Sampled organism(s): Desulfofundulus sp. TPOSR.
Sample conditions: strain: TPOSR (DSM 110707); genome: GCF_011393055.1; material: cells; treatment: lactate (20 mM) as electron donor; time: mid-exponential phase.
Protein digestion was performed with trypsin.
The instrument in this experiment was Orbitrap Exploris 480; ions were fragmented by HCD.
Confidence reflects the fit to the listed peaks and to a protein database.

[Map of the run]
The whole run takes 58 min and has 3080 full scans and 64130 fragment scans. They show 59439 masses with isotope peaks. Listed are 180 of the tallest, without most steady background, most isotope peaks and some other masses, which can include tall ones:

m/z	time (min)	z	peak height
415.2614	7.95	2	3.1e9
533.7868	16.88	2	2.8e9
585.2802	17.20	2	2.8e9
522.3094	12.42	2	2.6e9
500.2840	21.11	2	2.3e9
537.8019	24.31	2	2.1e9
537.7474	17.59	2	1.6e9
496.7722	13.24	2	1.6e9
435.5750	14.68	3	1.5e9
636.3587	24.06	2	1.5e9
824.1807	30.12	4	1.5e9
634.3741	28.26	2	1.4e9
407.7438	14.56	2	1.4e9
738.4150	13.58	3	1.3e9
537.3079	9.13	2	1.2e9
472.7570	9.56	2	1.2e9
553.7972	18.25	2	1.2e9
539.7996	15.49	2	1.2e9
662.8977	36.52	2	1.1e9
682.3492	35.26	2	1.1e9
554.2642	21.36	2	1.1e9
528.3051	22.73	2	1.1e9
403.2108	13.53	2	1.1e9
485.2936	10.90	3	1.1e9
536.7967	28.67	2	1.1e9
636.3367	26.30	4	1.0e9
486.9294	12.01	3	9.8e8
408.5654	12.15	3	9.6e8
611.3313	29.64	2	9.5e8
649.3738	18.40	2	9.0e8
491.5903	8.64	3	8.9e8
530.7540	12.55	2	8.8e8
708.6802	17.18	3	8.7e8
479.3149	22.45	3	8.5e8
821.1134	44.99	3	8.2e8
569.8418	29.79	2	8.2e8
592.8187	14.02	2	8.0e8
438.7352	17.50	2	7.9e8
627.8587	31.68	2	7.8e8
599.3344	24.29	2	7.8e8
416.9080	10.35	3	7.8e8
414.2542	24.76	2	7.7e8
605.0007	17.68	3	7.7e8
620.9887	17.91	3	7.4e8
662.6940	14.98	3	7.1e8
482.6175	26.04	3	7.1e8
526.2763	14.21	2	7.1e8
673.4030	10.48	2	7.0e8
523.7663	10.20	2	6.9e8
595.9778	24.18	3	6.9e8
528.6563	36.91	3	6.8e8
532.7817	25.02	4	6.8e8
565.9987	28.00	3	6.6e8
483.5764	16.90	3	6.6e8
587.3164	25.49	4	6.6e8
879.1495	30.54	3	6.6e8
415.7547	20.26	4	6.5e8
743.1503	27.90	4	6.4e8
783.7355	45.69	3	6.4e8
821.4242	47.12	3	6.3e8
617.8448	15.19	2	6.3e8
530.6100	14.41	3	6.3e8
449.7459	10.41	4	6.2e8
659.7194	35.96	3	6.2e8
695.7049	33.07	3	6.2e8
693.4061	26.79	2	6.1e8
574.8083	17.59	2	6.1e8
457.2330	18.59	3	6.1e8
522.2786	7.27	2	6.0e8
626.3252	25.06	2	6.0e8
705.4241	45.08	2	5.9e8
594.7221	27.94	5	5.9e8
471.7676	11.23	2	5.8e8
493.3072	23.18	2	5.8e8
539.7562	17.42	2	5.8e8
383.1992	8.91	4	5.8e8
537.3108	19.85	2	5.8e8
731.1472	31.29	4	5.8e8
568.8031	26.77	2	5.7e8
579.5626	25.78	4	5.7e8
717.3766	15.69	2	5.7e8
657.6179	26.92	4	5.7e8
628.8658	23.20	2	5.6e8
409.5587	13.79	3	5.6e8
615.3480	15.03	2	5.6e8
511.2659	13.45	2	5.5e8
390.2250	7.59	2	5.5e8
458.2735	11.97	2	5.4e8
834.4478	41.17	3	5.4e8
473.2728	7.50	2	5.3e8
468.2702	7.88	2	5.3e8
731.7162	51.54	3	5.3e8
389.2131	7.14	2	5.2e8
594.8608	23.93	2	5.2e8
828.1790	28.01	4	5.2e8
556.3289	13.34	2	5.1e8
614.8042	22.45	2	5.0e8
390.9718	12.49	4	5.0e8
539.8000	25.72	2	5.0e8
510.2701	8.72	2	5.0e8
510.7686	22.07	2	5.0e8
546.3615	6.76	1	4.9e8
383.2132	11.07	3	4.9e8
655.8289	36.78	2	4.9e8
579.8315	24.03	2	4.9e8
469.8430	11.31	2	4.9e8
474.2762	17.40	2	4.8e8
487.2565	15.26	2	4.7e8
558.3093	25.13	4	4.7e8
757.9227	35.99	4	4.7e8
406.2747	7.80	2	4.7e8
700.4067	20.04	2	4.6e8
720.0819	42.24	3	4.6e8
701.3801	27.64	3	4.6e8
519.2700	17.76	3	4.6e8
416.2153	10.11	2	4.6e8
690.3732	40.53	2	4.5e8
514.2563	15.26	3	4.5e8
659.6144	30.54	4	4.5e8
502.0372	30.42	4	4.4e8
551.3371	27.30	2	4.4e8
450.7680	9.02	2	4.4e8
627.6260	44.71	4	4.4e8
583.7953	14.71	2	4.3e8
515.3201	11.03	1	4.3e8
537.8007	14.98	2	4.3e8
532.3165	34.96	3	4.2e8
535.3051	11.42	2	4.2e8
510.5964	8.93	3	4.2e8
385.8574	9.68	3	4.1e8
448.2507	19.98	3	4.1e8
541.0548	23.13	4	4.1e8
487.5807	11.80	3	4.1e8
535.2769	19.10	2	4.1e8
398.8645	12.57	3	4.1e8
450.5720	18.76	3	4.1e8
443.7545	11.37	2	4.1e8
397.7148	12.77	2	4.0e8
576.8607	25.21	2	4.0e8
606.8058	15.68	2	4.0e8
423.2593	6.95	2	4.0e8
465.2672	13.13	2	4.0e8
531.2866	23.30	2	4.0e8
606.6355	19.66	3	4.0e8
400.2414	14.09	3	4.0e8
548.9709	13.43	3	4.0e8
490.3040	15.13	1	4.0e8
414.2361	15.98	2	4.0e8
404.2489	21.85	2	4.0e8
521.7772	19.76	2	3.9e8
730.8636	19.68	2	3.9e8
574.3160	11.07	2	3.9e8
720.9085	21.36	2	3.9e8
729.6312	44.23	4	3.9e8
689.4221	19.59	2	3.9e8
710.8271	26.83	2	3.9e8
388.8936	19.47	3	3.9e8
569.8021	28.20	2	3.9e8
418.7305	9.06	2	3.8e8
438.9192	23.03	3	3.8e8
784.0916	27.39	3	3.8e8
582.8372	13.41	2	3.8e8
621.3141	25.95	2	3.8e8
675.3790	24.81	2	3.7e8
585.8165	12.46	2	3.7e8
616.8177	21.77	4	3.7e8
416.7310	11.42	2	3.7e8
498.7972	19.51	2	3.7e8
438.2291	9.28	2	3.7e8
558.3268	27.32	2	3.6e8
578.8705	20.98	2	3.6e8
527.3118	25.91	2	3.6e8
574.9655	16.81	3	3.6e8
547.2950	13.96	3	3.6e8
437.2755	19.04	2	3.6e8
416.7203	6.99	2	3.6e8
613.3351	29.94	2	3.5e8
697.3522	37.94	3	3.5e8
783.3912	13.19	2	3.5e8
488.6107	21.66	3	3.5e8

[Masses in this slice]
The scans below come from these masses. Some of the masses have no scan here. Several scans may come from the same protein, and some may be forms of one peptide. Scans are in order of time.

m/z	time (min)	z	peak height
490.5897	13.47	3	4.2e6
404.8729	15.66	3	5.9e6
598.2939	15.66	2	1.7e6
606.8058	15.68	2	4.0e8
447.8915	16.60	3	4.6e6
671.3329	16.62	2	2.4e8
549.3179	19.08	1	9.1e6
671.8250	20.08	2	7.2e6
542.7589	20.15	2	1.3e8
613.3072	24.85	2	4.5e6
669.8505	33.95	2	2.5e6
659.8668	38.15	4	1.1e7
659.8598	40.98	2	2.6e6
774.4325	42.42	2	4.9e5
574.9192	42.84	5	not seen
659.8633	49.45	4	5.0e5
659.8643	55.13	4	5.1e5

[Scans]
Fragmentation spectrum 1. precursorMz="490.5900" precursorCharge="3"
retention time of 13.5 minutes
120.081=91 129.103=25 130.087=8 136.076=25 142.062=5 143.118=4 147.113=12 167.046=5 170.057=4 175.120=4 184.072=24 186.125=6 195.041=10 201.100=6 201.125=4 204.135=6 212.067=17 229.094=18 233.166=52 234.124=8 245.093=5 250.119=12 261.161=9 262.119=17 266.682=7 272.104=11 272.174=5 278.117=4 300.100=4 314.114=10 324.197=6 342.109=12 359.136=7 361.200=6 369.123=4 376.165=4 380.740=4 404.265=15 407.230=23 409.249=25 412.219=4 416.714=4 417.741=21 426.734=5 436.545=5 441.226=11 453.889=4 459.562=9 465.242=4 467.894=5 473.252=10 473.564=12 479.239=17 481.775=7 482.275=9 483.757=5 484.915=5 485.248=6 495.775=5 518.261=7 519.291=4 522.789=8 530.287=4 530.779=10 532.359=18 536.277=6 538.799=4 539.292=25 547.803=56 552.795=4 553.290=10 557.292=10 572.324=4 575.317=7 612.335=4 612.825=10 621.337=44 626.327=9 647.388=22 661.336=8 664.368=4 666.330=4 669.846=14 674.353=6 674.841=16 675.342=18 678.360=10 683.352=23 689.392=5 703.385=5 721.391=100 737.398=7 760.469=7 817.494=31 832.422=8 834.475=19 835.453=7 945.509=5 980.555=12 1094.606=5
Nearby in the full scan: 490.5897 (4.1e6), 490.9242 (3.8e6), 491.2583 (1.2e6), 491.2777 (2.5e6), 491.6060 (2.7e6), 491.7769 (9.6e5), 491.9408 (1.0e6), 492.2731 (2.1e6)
Possible identities: unidentified

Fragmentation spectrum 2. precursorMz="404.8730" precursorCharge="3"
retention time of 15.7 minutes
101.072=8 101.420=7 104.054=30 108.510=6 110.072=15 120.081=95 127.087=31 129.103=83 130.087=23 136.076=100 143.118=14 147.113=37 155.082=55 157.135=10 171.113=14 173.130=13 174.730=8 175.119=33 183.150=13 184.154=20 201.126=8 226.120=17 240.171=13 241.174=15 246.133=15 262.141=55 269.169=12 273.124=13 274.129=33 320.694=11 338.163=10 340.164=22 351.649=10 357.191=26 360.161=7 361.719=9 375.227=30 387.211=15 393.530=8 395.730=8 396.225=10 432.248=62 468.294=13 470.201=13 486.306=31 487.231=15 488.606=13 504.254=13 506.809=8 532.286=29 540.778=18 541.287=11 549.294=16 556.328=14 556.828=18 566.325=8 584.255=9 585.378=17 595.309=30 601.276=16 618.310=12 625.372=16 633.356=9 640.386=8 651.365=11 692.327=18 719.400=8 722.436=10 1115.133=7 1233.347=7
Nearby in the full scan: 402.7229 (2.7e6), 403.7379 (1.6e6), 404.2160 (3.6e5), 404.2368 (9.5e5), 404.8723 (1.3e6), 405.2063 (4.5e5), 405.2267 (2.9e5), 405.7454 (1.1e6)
Possible identities:
* KNNFNYGLDK	99%
Source protein: Quinone-modifying oxidoreductase subunit QmoA (SAMN02745219_03059, A0A1M6L541, Desulfofundulus thermosubterraneus)
Matched peaks:
136.076  Imm-Y
120.081  Imm-F
129.103  y1-H2O
432.248  y4
262.141  y2
147.113  y1
595.309  y5
375.227  y3
357.191  b3
130.087  y1-NH3
340.164  b3-NH3
692.327  y6-NH3
226.120  b2-NH3
601.276  b5-NH3
487.231  b4-NH3
171.113  internal GL
143.118  internal GL-CO
504.254  b4
618.310  b5

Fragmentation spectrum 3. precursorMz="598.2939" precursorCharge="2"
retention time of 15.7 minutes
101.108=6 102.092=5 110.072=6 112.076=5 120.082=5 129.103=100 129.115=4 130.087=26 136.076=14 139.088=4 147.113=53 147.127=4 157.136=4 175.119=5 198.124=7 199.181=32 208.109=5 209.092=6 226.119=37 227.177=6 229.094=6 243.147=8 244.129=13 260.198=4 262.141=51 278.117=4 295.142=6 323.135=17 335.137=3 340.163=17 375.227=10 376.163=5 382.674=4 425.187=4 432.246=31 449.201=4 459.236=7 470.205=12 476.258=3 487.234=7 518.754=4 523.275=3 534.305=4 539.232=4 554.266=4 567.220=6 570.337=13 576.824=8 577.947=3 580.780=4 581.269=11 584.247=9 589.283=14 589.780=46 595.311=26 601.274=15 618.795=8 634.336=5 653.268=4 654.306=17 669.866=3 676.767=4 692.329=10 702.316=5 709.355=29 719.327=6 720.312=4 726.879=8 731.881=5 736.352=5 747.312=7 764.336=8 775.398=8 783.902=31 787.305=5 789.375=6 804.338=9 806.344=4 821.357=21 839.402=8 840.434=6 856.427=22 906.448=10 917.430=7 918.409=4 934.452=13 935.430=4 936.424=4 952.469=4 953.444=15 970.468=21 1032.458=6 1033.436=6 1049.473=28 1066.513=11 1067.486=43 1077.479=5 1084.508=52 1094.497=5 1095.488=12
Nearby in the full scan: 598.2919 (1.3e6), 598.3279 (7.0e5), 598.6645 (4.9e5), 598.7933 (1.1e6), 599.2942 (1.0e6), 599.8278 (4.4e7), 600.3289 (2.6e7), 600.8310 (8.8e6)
Relative to scan 2, the neutral mass is about 17.02 Da lighter. The peaks in common include scan 2's y1, y2, y3, y4 and y5. Shifted by that mass: scan 2's b3 to 340.163, b4 to 487.234, b5 to 601.274.
Possible identities:
* KN(-17.03)NFNYGLDK	60%
* KNN(-17.03)FNYGLDK	10%
Localization is not certain.
Source protein: Quinone-modifying oxidoreductase subunit QmoA (SAMN02745219_03059, A0A1M6L541, Desulfofundulus thermosubterraneus), if the peptide is right
Matched peaks for the first candidate:
129.103  y1-H2O
147.113  y1
262.141  y2
589.780  p-NH3++
1067.486  y9
226.119  b2
432.246  y4
709.355  y6
1049.473  b9
595.311  y5
130.087  y1-NH3
856.427  y7
821.357  b7
970.468  y8
323.135  b3-NH3
340.163  b3
953.444  y8-NH3
601.274  b5
589.283  p-H2O++
136.076  Imm-Y
934.452  b8
244.129  y2-H2O
470.205  b4-NH3
906.448  a8
375.227  y3
692.329  y6-NH3
804.338  b7-NH3
584.247  b5-NH3
764.336  b6
839.402  y7-NH3
747.312  b6-NH3
459.236  a4
487.234  b4
917.430  b8-NH3
198.124  a2
101.108  a1
209.092  b2-NH3
1032.458  b9-NH3
376.163  internal NFN
120.082  Imm-F
208.109  b2-H2O
382.674  b6++
278.117  internal NY
425.187  internal FNY
539.232  internal NFNY
952.469  y8-H2O
335.137  internal NYG

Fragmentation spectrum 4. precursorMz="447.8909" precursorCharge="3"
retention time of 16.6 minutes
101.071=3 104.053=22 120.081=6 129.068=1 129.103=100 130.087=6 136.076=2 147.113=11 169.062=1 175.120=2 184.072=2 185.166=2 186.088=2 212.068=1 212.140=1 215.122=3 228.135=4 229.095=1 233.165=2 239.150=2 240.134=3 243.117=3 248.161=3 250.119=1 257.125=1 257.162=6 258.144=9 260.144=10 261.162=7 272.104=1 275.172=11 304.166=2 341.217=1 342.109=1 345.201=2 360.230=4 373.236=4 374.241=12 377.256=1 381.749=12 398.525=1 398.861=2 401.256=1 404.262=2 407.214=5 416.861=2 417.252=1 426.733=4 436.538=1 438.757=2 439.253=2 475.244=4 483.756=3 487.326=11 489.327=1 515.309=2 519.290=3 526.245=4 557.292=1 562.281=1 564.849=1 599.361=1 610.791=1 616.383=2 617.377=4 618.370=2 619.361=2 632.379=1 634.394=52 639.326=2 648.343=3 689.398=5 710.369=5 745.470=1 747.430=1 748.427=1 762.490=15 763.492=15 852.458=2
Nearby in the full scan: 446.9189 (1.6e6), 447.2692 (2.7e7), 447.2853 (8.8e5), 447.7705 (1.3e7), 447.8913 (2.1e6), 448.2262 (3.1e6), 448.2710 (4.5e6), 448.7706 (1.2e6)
Possible identities:
* NNFNYGLDKTR	90%
Source protein: Quinone-modifying oxidoreductase subunit QmoA (SAMN02745219_03059, A0A1M6L541, Desulfofundulus thermosubterraneus)
Matched peaks:
260.144  y4++
120.081  Imm-F
689.398  y6
475.244  y8-NH3++
426.733  y7++
483.756  y8++
519.290  y4
852.458  y7
136.076  Imm-Y
345.201  y6++
404.262  y3
175.120  y1
557.292  y9++
212.068  b2-NH3
632.379  y5
229.095  b2
Further peaks fit a co-eluting peptide: MKFLVQK [z=2] - y1 147.113, y2 275.172, y3 374.241, b3 407.214, y4 487.326, y5 634.394, y6 762.490

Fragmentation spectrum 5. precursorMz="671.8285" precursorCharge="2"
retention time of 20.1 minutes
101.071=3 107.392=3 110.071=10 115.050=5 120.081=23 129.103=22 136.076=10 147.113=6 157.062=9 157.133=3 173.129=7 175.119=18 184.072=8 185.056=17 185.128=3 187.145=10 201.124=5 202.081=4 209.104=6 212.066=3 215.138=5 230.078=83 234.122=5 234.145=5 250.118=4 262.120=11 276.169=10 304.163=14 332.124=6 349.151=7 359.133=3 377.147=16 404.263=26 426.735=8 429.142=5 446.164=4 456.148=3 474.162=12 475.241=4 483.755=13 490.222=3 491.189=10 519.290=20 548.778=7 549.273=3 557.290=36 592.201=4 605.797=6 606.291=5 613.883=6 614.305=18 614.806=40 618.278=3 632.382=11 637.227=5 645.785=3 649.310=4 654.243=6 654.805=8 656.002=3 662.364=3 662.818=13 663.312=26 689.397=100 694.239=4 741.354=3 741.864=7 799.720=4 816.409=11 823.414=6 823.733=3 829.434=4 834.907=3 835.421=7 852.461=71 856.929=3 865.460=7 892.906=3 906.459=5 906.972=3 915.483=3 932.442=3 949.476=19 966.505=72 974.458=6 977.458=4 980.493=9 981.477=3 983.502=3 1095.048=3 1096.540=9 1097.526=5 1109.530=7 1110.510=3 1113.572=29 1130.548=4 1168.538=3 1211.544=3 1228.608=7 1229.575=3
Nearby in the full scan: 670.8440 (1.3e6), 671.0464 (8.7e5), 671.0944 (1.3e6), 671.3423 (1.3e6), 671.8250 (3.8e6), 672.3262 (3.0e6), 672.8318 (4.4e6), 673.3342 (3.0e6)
Against scan 4, the neutral mass is about 0.99 Da heavier. Recurring here: that scan's y1, y3, y4, y6, y7, y7++, y8++ and y9++.
Possible identities:
* NN(+0.98)FNYGLDKTR	80%
* N(+0.98)NFNYGLDKTR	20%
Localization is not certain.
Source protein: Quinone-modifying oxidoreductase subunit QmoA (SAMN02745219_03059, A0A1M6L541, Desulfofundulus thermosubterraneus)
Matched peaks for the first candidate:
689.397  y6
230.078  b2
966.505  y8
852.461  y7
614.806  y10++
557.290  y9++
1113.572  y9
663.312  p-NH3++
404.263  y3
120.081  Imm-F
519.290  y4
949.476  y8-NH3
175.119  y1
377.147  b3
662.818  p-H2O++
483.755  y8++
474.162  b4-NH3
262.120  internal FN
136.076  Imm-Y
491.189  b4
276.169  y2
1096.540  y9-NH3
426.735  y7++
1228.608  y10
349.151  a3
548.778  y9-NH3++
605.797  y10-H2O++
637.227  b5-NH3
606.291  y10-NH3++
475.241  y8-NH3++
202.081  a2
1168.538  b10
359.133  b3-H2O
212.066  b2-H2O

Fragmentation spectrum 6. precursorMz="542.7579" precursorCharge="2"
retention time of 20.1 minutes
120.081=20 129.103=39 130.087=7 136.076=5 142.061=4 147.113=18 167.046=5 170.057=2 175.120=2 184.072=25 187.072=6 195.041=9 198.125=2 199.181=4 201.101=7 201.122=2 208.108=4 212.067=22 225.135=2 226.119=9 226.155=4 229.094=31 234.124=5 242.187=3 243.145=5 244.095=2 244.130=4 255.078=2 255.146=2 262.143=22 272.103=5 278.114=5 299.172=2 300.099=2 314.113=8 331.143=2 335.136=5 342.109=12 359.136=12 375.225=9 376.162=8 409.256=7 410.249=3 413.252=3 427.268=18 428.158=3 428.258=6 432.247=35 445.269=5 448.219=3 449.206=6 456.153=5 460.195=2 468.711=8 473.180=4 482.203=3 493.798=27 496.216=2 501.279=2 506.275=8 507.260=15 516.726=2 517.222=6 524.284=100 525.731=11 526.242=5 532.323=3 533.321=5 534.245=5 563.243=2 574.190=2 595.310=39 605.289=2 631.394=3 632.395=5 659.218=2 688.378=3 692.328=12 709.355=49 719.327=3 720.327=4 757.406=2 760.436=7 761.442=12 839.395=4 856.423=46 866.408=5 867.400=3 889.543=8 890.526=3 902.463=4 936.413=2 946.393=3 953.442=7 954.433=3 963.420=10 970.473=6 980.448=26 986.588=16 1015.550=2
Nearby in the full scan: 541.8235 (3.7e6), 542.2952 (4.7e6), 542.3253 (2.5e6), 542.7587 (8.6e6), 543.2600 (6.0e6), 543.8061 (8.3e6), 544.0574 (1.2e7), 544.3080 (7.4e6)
Relative to scan 2, the neutral mass is about 128.10 Da lighter. Recurring here: that scan's y1, y2, y3, y4 and y5. Moved by the same mass: that scan's b3 to 229.094 (b2 here), b4 to 376.162 (b3 here).
Possible identities:
* NNFNYGLDK	99%
Source protein: Quinone-modifying oxidoreductase subunit QmoA (SAMN02745219_03059, A0A1M6L541, Desulfofundulus thermosubterraneus)
Matched peaks:
709.355  y6
856.423  y7
129.103  y1-H2O
595.310  y5
432.247  y4
229.094  b2
212.067  b2-NH3
262.143  y2
120.081  Imm-F
147.113  y1
359.136  b3-NH3
692.328  y6-NH3
375.225  y3
376.162  b3
201.101  a2
953.442  y8-NH3
130.087  y1-NH3
970.473  y8
449.206  internal YGLD
136.076  Imm-Y
335.136  internal NYG
534.245  p-NH3++
244.130  y2-H2O
473.180  b4-NH3
839.395  y7-NH3
448.219  internal NYGL
482.203  internal FNYG

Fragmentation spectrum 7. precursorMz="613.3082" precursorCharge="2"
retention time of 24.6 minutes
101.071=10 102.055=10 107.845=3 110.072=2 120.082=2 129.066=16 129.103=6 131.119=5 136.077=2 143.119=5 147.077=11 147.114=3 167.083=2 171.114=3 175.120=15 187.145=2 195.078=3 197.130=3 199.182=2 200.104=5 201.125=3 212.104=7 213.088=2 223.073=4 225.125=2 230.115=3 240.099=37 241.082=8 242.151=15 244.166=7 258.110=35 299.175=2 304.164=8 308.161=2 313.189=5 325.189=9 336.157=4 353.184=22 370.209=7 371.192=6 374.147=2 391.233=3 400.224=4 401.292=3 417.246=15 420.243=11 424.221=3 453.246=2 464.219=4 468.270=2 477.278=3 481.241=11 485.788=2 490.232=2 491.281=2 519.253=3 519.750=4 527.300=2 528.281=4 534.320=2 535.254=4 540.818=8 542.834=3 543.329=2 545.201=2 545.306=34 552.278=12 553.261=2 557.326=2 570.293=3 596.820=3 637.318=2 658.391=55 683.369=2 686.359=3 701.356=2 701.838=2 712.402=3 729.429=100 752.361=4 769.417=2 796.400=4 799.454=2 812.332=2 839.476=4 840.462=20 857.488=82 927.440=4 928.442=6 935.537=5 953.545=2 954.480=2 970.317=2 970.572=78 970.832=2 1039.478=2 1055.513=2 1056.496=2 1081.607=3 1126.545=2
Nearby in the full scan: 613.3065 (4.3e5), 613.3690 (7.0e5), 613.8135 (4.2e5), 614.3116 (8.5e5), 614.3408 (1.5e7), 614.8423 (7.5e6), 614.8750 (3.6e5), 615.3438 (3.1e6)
Possible identities:
* VAQMNQYFPK	90%
Source protein: Quinone-modifying oxidoreductase subunit QmoA (SAMN02745219_03059, A0A1M6L541, Desulfofundulus thermosubterraneus)
Matched peaks:
101.071  Imm-Q
244.166  y2
129.103  y1-H2O
143.119  a2
464.219  y7++
927.440  y7
796.400  y6
519.750  y8-NH3++
171.114  b2
391.233  y3
147.114  y1
299.175  b3
120.082  Imm-F
136.077  Imm-Y
1126.545  y9
1055.513  y8

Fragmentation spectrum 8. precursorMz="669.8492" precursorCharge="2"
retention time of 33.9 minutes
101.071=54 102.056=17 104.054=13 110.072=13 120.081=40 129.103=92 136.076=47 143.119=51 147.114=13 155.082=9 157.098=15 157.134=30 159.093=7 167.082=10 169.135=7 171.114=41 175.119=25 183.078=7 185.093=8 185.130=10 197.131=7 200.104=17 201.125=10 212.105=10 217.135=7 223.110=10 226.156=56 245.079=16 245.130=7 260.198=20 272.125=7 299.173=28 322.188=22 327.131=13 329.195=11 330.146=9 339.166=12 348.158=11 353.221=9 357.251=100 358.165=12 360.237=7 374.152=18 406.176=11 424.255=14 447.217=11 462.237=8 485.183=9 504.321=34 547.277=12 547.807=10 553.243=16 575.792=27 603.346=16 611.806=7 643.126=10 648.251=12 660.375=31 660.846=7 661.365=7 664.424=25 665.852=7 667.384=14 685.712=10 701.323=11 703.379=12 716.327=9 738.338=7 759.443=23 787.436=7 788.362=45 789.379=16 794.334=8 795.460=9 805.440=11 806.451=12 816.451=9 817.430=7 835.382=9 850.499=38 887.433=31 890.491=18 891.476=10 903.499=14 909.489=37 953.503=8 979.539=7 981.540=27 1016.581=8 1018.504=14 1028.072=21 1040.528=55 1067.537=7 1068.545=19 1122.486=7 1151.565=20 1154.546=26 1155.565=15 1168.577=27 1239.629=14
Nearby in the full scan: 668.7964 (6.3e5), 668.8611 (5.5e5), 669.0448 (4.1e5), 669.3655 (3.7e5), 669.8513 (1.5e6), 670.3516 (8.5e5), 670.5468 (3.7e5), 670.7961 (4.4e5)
Against scan 7, the neutral mass is about 113.08 Da heavier. The peaks in common include scan 7's b2 and b3. Moved by the same mass: that scan's y1 to 260.198 (y2 here), y2 to 357.251 (y3 here), y3 to 504.321 (y4 here), y6 to 909.489 (y7 here), y7 to 1040.528 (y8 here).
Possible identities:
* VAQMNQYFPKL	99%
Source protein: Quinone-modifying oxidoreductase subunit QmoA (SAMN02745219_03059, A0A1M6L541, Desulfofundulus thermosubterraneus)
Matched peaks:
357.251  y3
1040.528  y8
101.071  Imm-Q
143.119  a2
136.076  Imm-Y
171.114  b2
120.081  Imm-F
909.489  y7
504.321  y4
299.173  b3
1168.577  y9
1151.565  y9-NH3
260.198  y2
374.152  internal QMN
553.243  internal NQYF
1239.629  y10
667.384  y5
104.054  Imm-M
406.176  internal NQY
835.382  b7
611.806  y10-NH3++
660.846  p-H2O++

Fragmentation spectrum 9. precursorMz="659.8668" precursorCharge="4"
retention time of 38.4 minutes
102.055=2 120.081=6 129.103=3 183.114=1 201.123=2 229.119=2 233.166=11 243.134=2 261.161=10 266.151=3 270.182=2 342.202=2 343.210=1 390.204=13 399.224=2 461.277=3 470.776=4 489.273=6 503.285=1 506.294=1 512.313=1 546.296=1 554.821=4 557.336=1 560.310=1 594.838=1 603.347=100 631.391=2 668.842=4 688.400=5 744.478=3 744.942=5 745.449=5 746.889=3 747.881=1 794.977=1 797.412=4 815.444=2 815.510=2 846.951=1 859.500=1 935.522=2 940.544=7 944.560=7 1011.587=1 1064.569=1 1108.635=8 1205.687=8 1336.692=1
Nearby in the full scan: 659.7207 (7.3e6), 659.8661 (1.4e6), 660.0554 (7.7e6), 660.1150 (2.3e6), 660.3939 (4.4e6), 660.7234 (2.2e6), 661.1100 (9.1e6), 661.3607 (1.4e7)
Possible identities:
* IRFLTLAEVTGVSGQEGD(+14.02)FEVKVK	20%
* IRFLTLAEVTGVSGQEGDFE(+14.02)VKVK	10%
* IRFLTLAEVTGVSGQEGDFEVK(+14.02)VK	5%
Localization is not certain.
Source protein: Quinone-modifying oxidoreductase subunit QmoA (SAMN02745219_03059, A0A1M6L541, Desulfofundulus thermosubterraneus), if the peptide is right
Matched peaks for the first candidate:
944.560  b8
120.081  Imm-F
797.412  y15++
668.842  y12++
746.889  y14++
129.103  y1-H2O
744.478  b6
631.391  b5
815.510  b7
935.522  y8
102.055  Imm-E
1064.569  y9
846.951  y16++

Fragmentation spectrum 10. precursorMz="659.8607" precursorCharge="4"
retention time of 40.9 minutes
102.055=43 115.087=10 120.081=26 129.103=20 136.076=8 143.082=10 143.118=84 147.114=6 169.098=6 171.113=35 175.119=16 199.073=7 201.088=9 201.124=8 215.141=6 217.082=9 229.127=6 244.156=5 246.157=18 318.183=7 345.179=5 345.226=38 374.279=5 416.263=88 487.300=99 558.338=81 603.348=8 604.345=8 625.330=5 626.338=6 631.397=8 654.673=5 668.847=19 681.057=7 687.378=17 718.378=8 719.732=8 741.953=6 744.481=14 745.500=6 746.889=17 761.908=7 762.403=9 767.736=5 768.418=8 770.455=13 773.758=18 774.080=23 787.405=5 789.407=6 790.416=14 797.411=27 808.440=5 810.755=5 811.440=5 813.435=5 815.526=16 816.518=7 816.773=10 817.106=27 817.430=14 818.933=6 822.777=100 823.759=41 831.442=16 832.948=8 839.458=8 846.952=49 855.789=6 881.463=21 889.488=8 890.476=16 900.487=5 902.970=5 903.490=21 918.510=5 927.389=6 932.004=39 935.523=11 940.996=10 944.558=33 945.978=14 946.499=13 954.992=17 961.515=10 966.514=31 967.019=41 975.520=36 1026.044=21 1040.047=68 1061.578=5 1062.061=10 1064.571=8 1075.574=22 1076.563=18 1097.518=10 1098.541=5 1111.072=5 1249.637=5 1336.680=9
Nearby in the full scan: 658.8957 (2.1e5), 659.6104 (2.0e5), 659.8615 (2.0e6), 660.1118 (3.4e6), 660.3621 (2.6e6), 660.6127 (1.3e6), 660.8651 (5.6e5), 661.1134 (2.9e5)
Possible identities: not identified

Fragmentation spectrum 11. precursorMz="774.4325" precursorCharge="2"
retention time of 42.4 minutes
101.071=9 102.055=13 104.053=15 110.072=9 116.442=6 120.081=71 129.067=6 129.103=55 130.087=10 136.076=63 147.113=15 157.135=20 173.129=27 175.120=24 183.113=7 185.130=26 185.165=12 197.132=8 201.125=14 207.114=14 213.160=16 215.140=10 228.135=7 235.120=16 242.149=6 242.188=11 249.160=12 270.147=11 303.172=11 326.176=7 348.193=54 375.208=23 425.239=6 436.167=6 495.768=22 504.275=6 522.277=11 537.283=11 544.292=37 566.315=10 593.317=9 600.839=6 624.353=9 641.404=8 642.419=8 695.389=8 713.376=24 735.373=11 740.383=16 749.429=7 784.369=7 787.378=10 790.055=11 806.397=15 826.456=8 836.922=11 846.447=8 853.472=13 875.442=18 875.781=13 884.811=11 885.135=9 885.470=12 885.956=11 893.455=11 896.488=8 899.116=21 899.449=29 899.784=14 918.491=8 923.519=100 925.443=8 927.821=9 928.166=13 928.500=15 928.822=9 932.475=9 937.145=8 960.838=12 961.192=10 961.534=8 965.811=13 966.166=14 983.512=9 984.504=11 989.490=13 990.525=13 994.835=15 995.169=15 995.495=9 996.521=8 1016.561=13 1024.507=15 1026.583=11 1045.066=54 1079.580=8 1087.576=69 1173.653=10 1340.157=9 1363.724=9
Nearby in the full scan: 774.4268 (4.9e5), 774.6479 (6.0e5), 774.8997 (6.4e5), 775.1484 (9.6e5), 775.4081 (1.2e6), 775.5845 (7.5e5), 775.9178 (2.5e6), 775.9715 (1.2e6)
Possible identities:
* AIYLPHLFAFPMK	99%
Source protein: Quinone-modifying oxidoreductase subunit QmoA (SAMN02745219_03059, A0A1M6L541, Desulfofundulus thermosubterraneus)
Matched peaks:
120.081  Imm-F
1087.576  y9
136.076  Imm-Y
129.103  y1-H2O
348.193  b3
544.292  y9++
185.130  b2
713.376  internal PHLFAF
375.208  y3
495.768  y8++
157.135  a2
740.383  y6
147.113  y1
104.053  Imm-M
990.525  y8
853.472  y7
522.277  y4
1026.583  b9
130.087  y1-NH3
1173.653  b10
566.315  internal PHLFA
110.072  Imm-H
1363.724  y11
593.317  y5
695.389  b6
600.839  y10++

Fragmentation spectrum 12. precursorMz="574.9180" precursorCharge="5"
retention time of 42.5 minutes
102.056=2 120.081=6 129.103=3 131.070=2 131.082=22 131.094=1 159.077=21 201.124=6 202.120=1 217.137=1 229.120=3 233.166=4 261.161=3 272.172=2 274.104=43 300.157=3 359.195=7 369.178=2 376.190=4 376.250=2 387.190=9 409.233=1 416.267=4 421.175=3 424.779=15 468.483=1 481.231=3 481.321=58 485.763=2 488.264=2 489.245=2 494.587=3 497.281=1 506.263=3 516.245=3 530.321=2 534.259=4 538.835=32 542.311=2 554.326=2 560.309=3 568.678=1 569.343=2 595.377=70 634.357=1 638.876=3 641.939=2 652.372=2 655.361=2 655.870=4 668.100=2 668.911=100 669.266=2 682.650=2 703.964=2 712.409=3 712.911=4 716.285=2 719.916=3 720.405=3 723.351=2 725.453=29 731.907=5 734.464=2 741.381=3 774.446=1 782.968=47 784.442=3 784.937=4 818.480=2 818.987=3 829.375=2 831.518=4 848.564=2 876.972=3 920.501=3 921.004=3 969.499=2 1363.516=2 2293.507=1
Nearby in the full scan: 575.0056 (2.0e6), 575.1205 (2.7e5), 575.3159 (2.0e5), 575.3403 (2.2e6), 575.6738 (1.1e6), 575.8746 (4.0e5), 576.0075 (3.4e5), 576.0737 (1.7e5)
Possible identities:
* FLTLAEVTGVSGQEGD(+14.02)FEVKVKIHPR	15%
* FLTLAEVTGVSGQEGDFE(+14.02)VKVKIHPR	5%
* FLTLAEVTGVSGQEGDFEVKVK(+14.02)IHPR	5%
* FLTLAEVTGVSGQEGDFEVK(+14.02)VKIHPR	5%
Localization is not certain.
Source protein: Quinone-modifying oxidoreductase subunit QmoA (SAMN02745219_03059, A0A1M6L541, Desulfofundulus thermosubterraneus), if the peptide is right
Matched peaks for the first candidate:
120.081  Imm-F
233.166  a2
784.937  y13++ iso1
921.004  y16++ iso1
719.916  y12++
261.161  b2
876.972  y15++
784.442  y13++
920.501  y16++
272.172  y2
102.056  Imm-E
409.233  y3
774.446  b7

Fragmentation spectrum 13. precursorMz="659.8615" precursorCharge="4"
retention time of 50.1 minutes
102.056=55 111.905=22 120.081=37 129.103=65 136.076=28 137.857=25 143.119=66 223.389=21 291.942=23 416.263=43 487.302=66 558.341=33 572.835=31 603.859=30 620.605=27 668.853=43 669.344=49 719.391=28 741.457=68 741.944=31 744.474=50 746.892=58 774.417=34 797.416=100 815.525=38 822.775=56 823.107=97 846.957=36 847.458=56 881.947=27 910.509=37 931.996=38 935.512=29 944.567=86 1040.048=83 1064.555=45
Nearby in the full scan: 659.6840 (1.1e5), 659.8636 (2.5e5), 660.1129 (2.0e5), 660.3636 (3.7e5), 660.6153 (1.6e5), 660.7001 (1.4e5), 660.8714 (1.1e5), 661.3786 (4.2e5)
Possible identities: unidentified

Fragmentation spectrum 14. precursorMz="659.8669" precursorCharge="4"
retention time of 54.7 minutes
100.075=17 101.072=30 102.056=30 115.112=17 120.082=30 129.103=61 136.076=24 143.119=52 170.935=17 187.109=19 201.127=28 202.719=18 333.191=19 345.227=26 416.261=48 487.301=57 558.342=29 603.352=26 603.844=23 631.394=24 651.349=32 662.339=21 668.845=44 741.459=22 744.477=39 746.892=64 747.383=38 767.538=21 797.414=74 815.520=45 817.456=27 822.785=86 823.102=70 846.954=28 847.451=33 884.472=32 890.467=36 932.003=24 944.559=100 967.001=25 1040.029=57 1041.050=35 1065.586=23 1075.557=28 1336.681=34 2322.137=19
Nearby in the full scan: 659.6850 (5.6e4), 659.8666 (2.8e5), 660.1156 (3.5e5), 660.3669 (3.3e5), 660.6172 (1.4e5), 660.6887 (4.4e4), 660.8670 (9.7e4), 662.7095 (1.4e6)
Possible identities:
* IRFLTLAEVTGVSGQEGD(+14.02)FEVKVK	15%
* IRFLTLAEVTGVSGQE(+14.02)GDFEVKVK	5%
* IRFLTLAEVTGVSGQEGDFEVK(+14.02)VK	5%
* IRFLTLAEVTGVSGQEGDFE(+14.02)VKVK	5%
Localization is not certain.
Source protein: Quinone-modifying oxidoreductase subunit QmoA (SAMN02745219_03059, A0A1M6L541, Desulfofundulus thermosubterraneus), if the peptide is right
Matched peaks for the first candidate:
944.559  b8
797.414  y15++
746.892  y14++
129.103  y1-H2O
815.520  b7
668.845  y12++
744.477  b6
1336.681  y12
847.451  y16++ iso1
101.072  Imm-Q
102.056  Imm-E
120.082  Imm-F
846.954  y16++
631.394  b5

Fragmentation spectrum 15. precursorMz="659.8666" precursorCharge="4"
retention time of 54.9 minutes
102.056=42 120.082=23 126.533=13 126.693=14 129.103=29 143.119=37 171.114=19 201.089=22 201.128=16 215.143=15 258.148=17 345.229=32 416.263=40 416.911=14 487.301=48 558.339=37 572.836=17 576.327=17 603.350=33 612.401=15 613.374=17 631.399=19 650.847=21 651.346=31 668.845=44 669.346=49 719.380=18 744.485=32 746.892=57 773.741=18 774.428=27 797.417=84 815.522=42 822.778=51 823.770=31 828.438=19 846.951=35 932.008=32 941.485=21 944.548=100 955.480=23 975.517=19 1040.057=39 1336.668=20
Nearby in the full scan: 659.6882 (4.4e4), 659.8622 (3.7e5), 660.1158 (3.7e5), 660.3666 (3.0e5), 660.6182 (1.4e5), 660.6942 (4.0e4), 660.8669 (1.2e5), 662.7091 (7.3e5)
Possible identities:
* IRFLTLAEVTGVSGQEGD(+14.02)FEVKVK	15%
* IRFLTLAEVTGVSGQE(+14.02)GDFEVKVK	5%
* IRFLTLAEVTGVSGQEGDFE(+14.02)VKVK	5%
* IRFLTLAEVTGVSGQEGDFEVK(+14.02)VK	5%
Localization is not certain.
Source protein: Quinone-modifying oxidoreductase subunit QmoA (SAMN02745219_03059, A0A1M6L541, Desulfofundulus thermosubterraneus), if the peptide is right
Matched peaks for the first candidate:
797.417  y15++
746.892  y14++
669.346  y12++ iso1
668.845  y12++
102.056  Imm-E
815.522  b7
846.951  y16++
744.485  b6
129.103  y1-H2O
120.082  Imm-F
631.399  b5
258.148  internal VTG

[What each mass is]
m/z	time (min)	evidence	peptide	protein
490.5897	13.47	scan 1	unlabelled	-
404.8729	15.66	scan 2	KNNFNYGLDK	Quinone-modifying oxidoreductase subunit QmoA (A0A1M6L541)
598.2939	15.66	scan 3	KN(-17.03)NFNYGLDK (uncertain)	Quinone-modifying oxidoreductase subunit QmoA (A0A1M6L541), if the peptide is right
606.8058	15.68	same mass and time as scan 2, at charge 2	KNNFNYGLDK	Quinone-modifying oxidoreductase subunit QmoA (A0A1M6L541)
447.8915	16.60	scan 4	NNFNYGLDKTR	Quinone-modifying oxidoreductase subunit QmoA (A0A1M6L541)
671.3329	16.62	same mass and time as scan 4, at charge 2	NNFNYGLDKTR	Quinone-modifying oxidoreductase subunit QmoA (A0A1M6L541)
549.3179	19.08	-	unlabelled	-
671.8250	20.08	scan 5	NN(+0.98)FNYGLDKTR (site uncertain)	Quinone-modifying oxidoreductase subunit QmoA (A0A1M6L541)
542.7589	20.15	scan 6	NNFNYGLDK	Quinone-modifying oxidoreductase subunit QmoA (A0A1M6L541)
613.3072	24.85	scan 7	VAQMNQYFPK	Quinone-modifying oxidoreductase subunit QmoA (A0A1M6L541)
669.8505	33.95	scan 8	VAQMNQYFPKL	Quinone-modifying oxidoreductase subunit QmoA (A0A1M6L541)
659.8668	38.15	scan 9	IRFLTLAEVTGVSGQEGD(+14.02)FEVKVK (only a guess)	Quinone-modifying oxidoreductase subunit QmoA (A0A1M6L541), if the peptide is right
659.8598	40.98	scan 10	unlabelled	-
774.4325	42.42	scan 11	AIYLPHLFAFPMK	Quinone-modifying oxidoreductase subunit QmoA (A0A1M6L541)
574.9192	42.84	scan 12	FLTLAEVTGVSGQEGD(+14.02)FEVKVKIHPR (only a guess)	Quinone-modifying oxidoreductase subunit QmoA (A0A1M6L541), if the peptide is right
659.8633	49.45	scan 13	unlabelled	-
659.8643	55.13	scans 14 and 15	IRFLTLAEVTGVSGQEGD(+14.02)FEVKVK (only a guess)	Quinone-modifying oxidoreductase subunit QmoA (A0A1M6L541), if the peptide is right

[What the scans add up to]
- Scans 2, 4, 5, 6, 7, 8 and 11: 6 peptides of Quinone-modifying oxidoreductase subunit QmoA (SAMN02745219_03059, A0A1M6L541, Desulfofundulus thermosubterraneus). These scans cover residues 42-52 and 120-144 of its 413 residues. Scans 3, 9, 12, 14 and 15 may belong here too.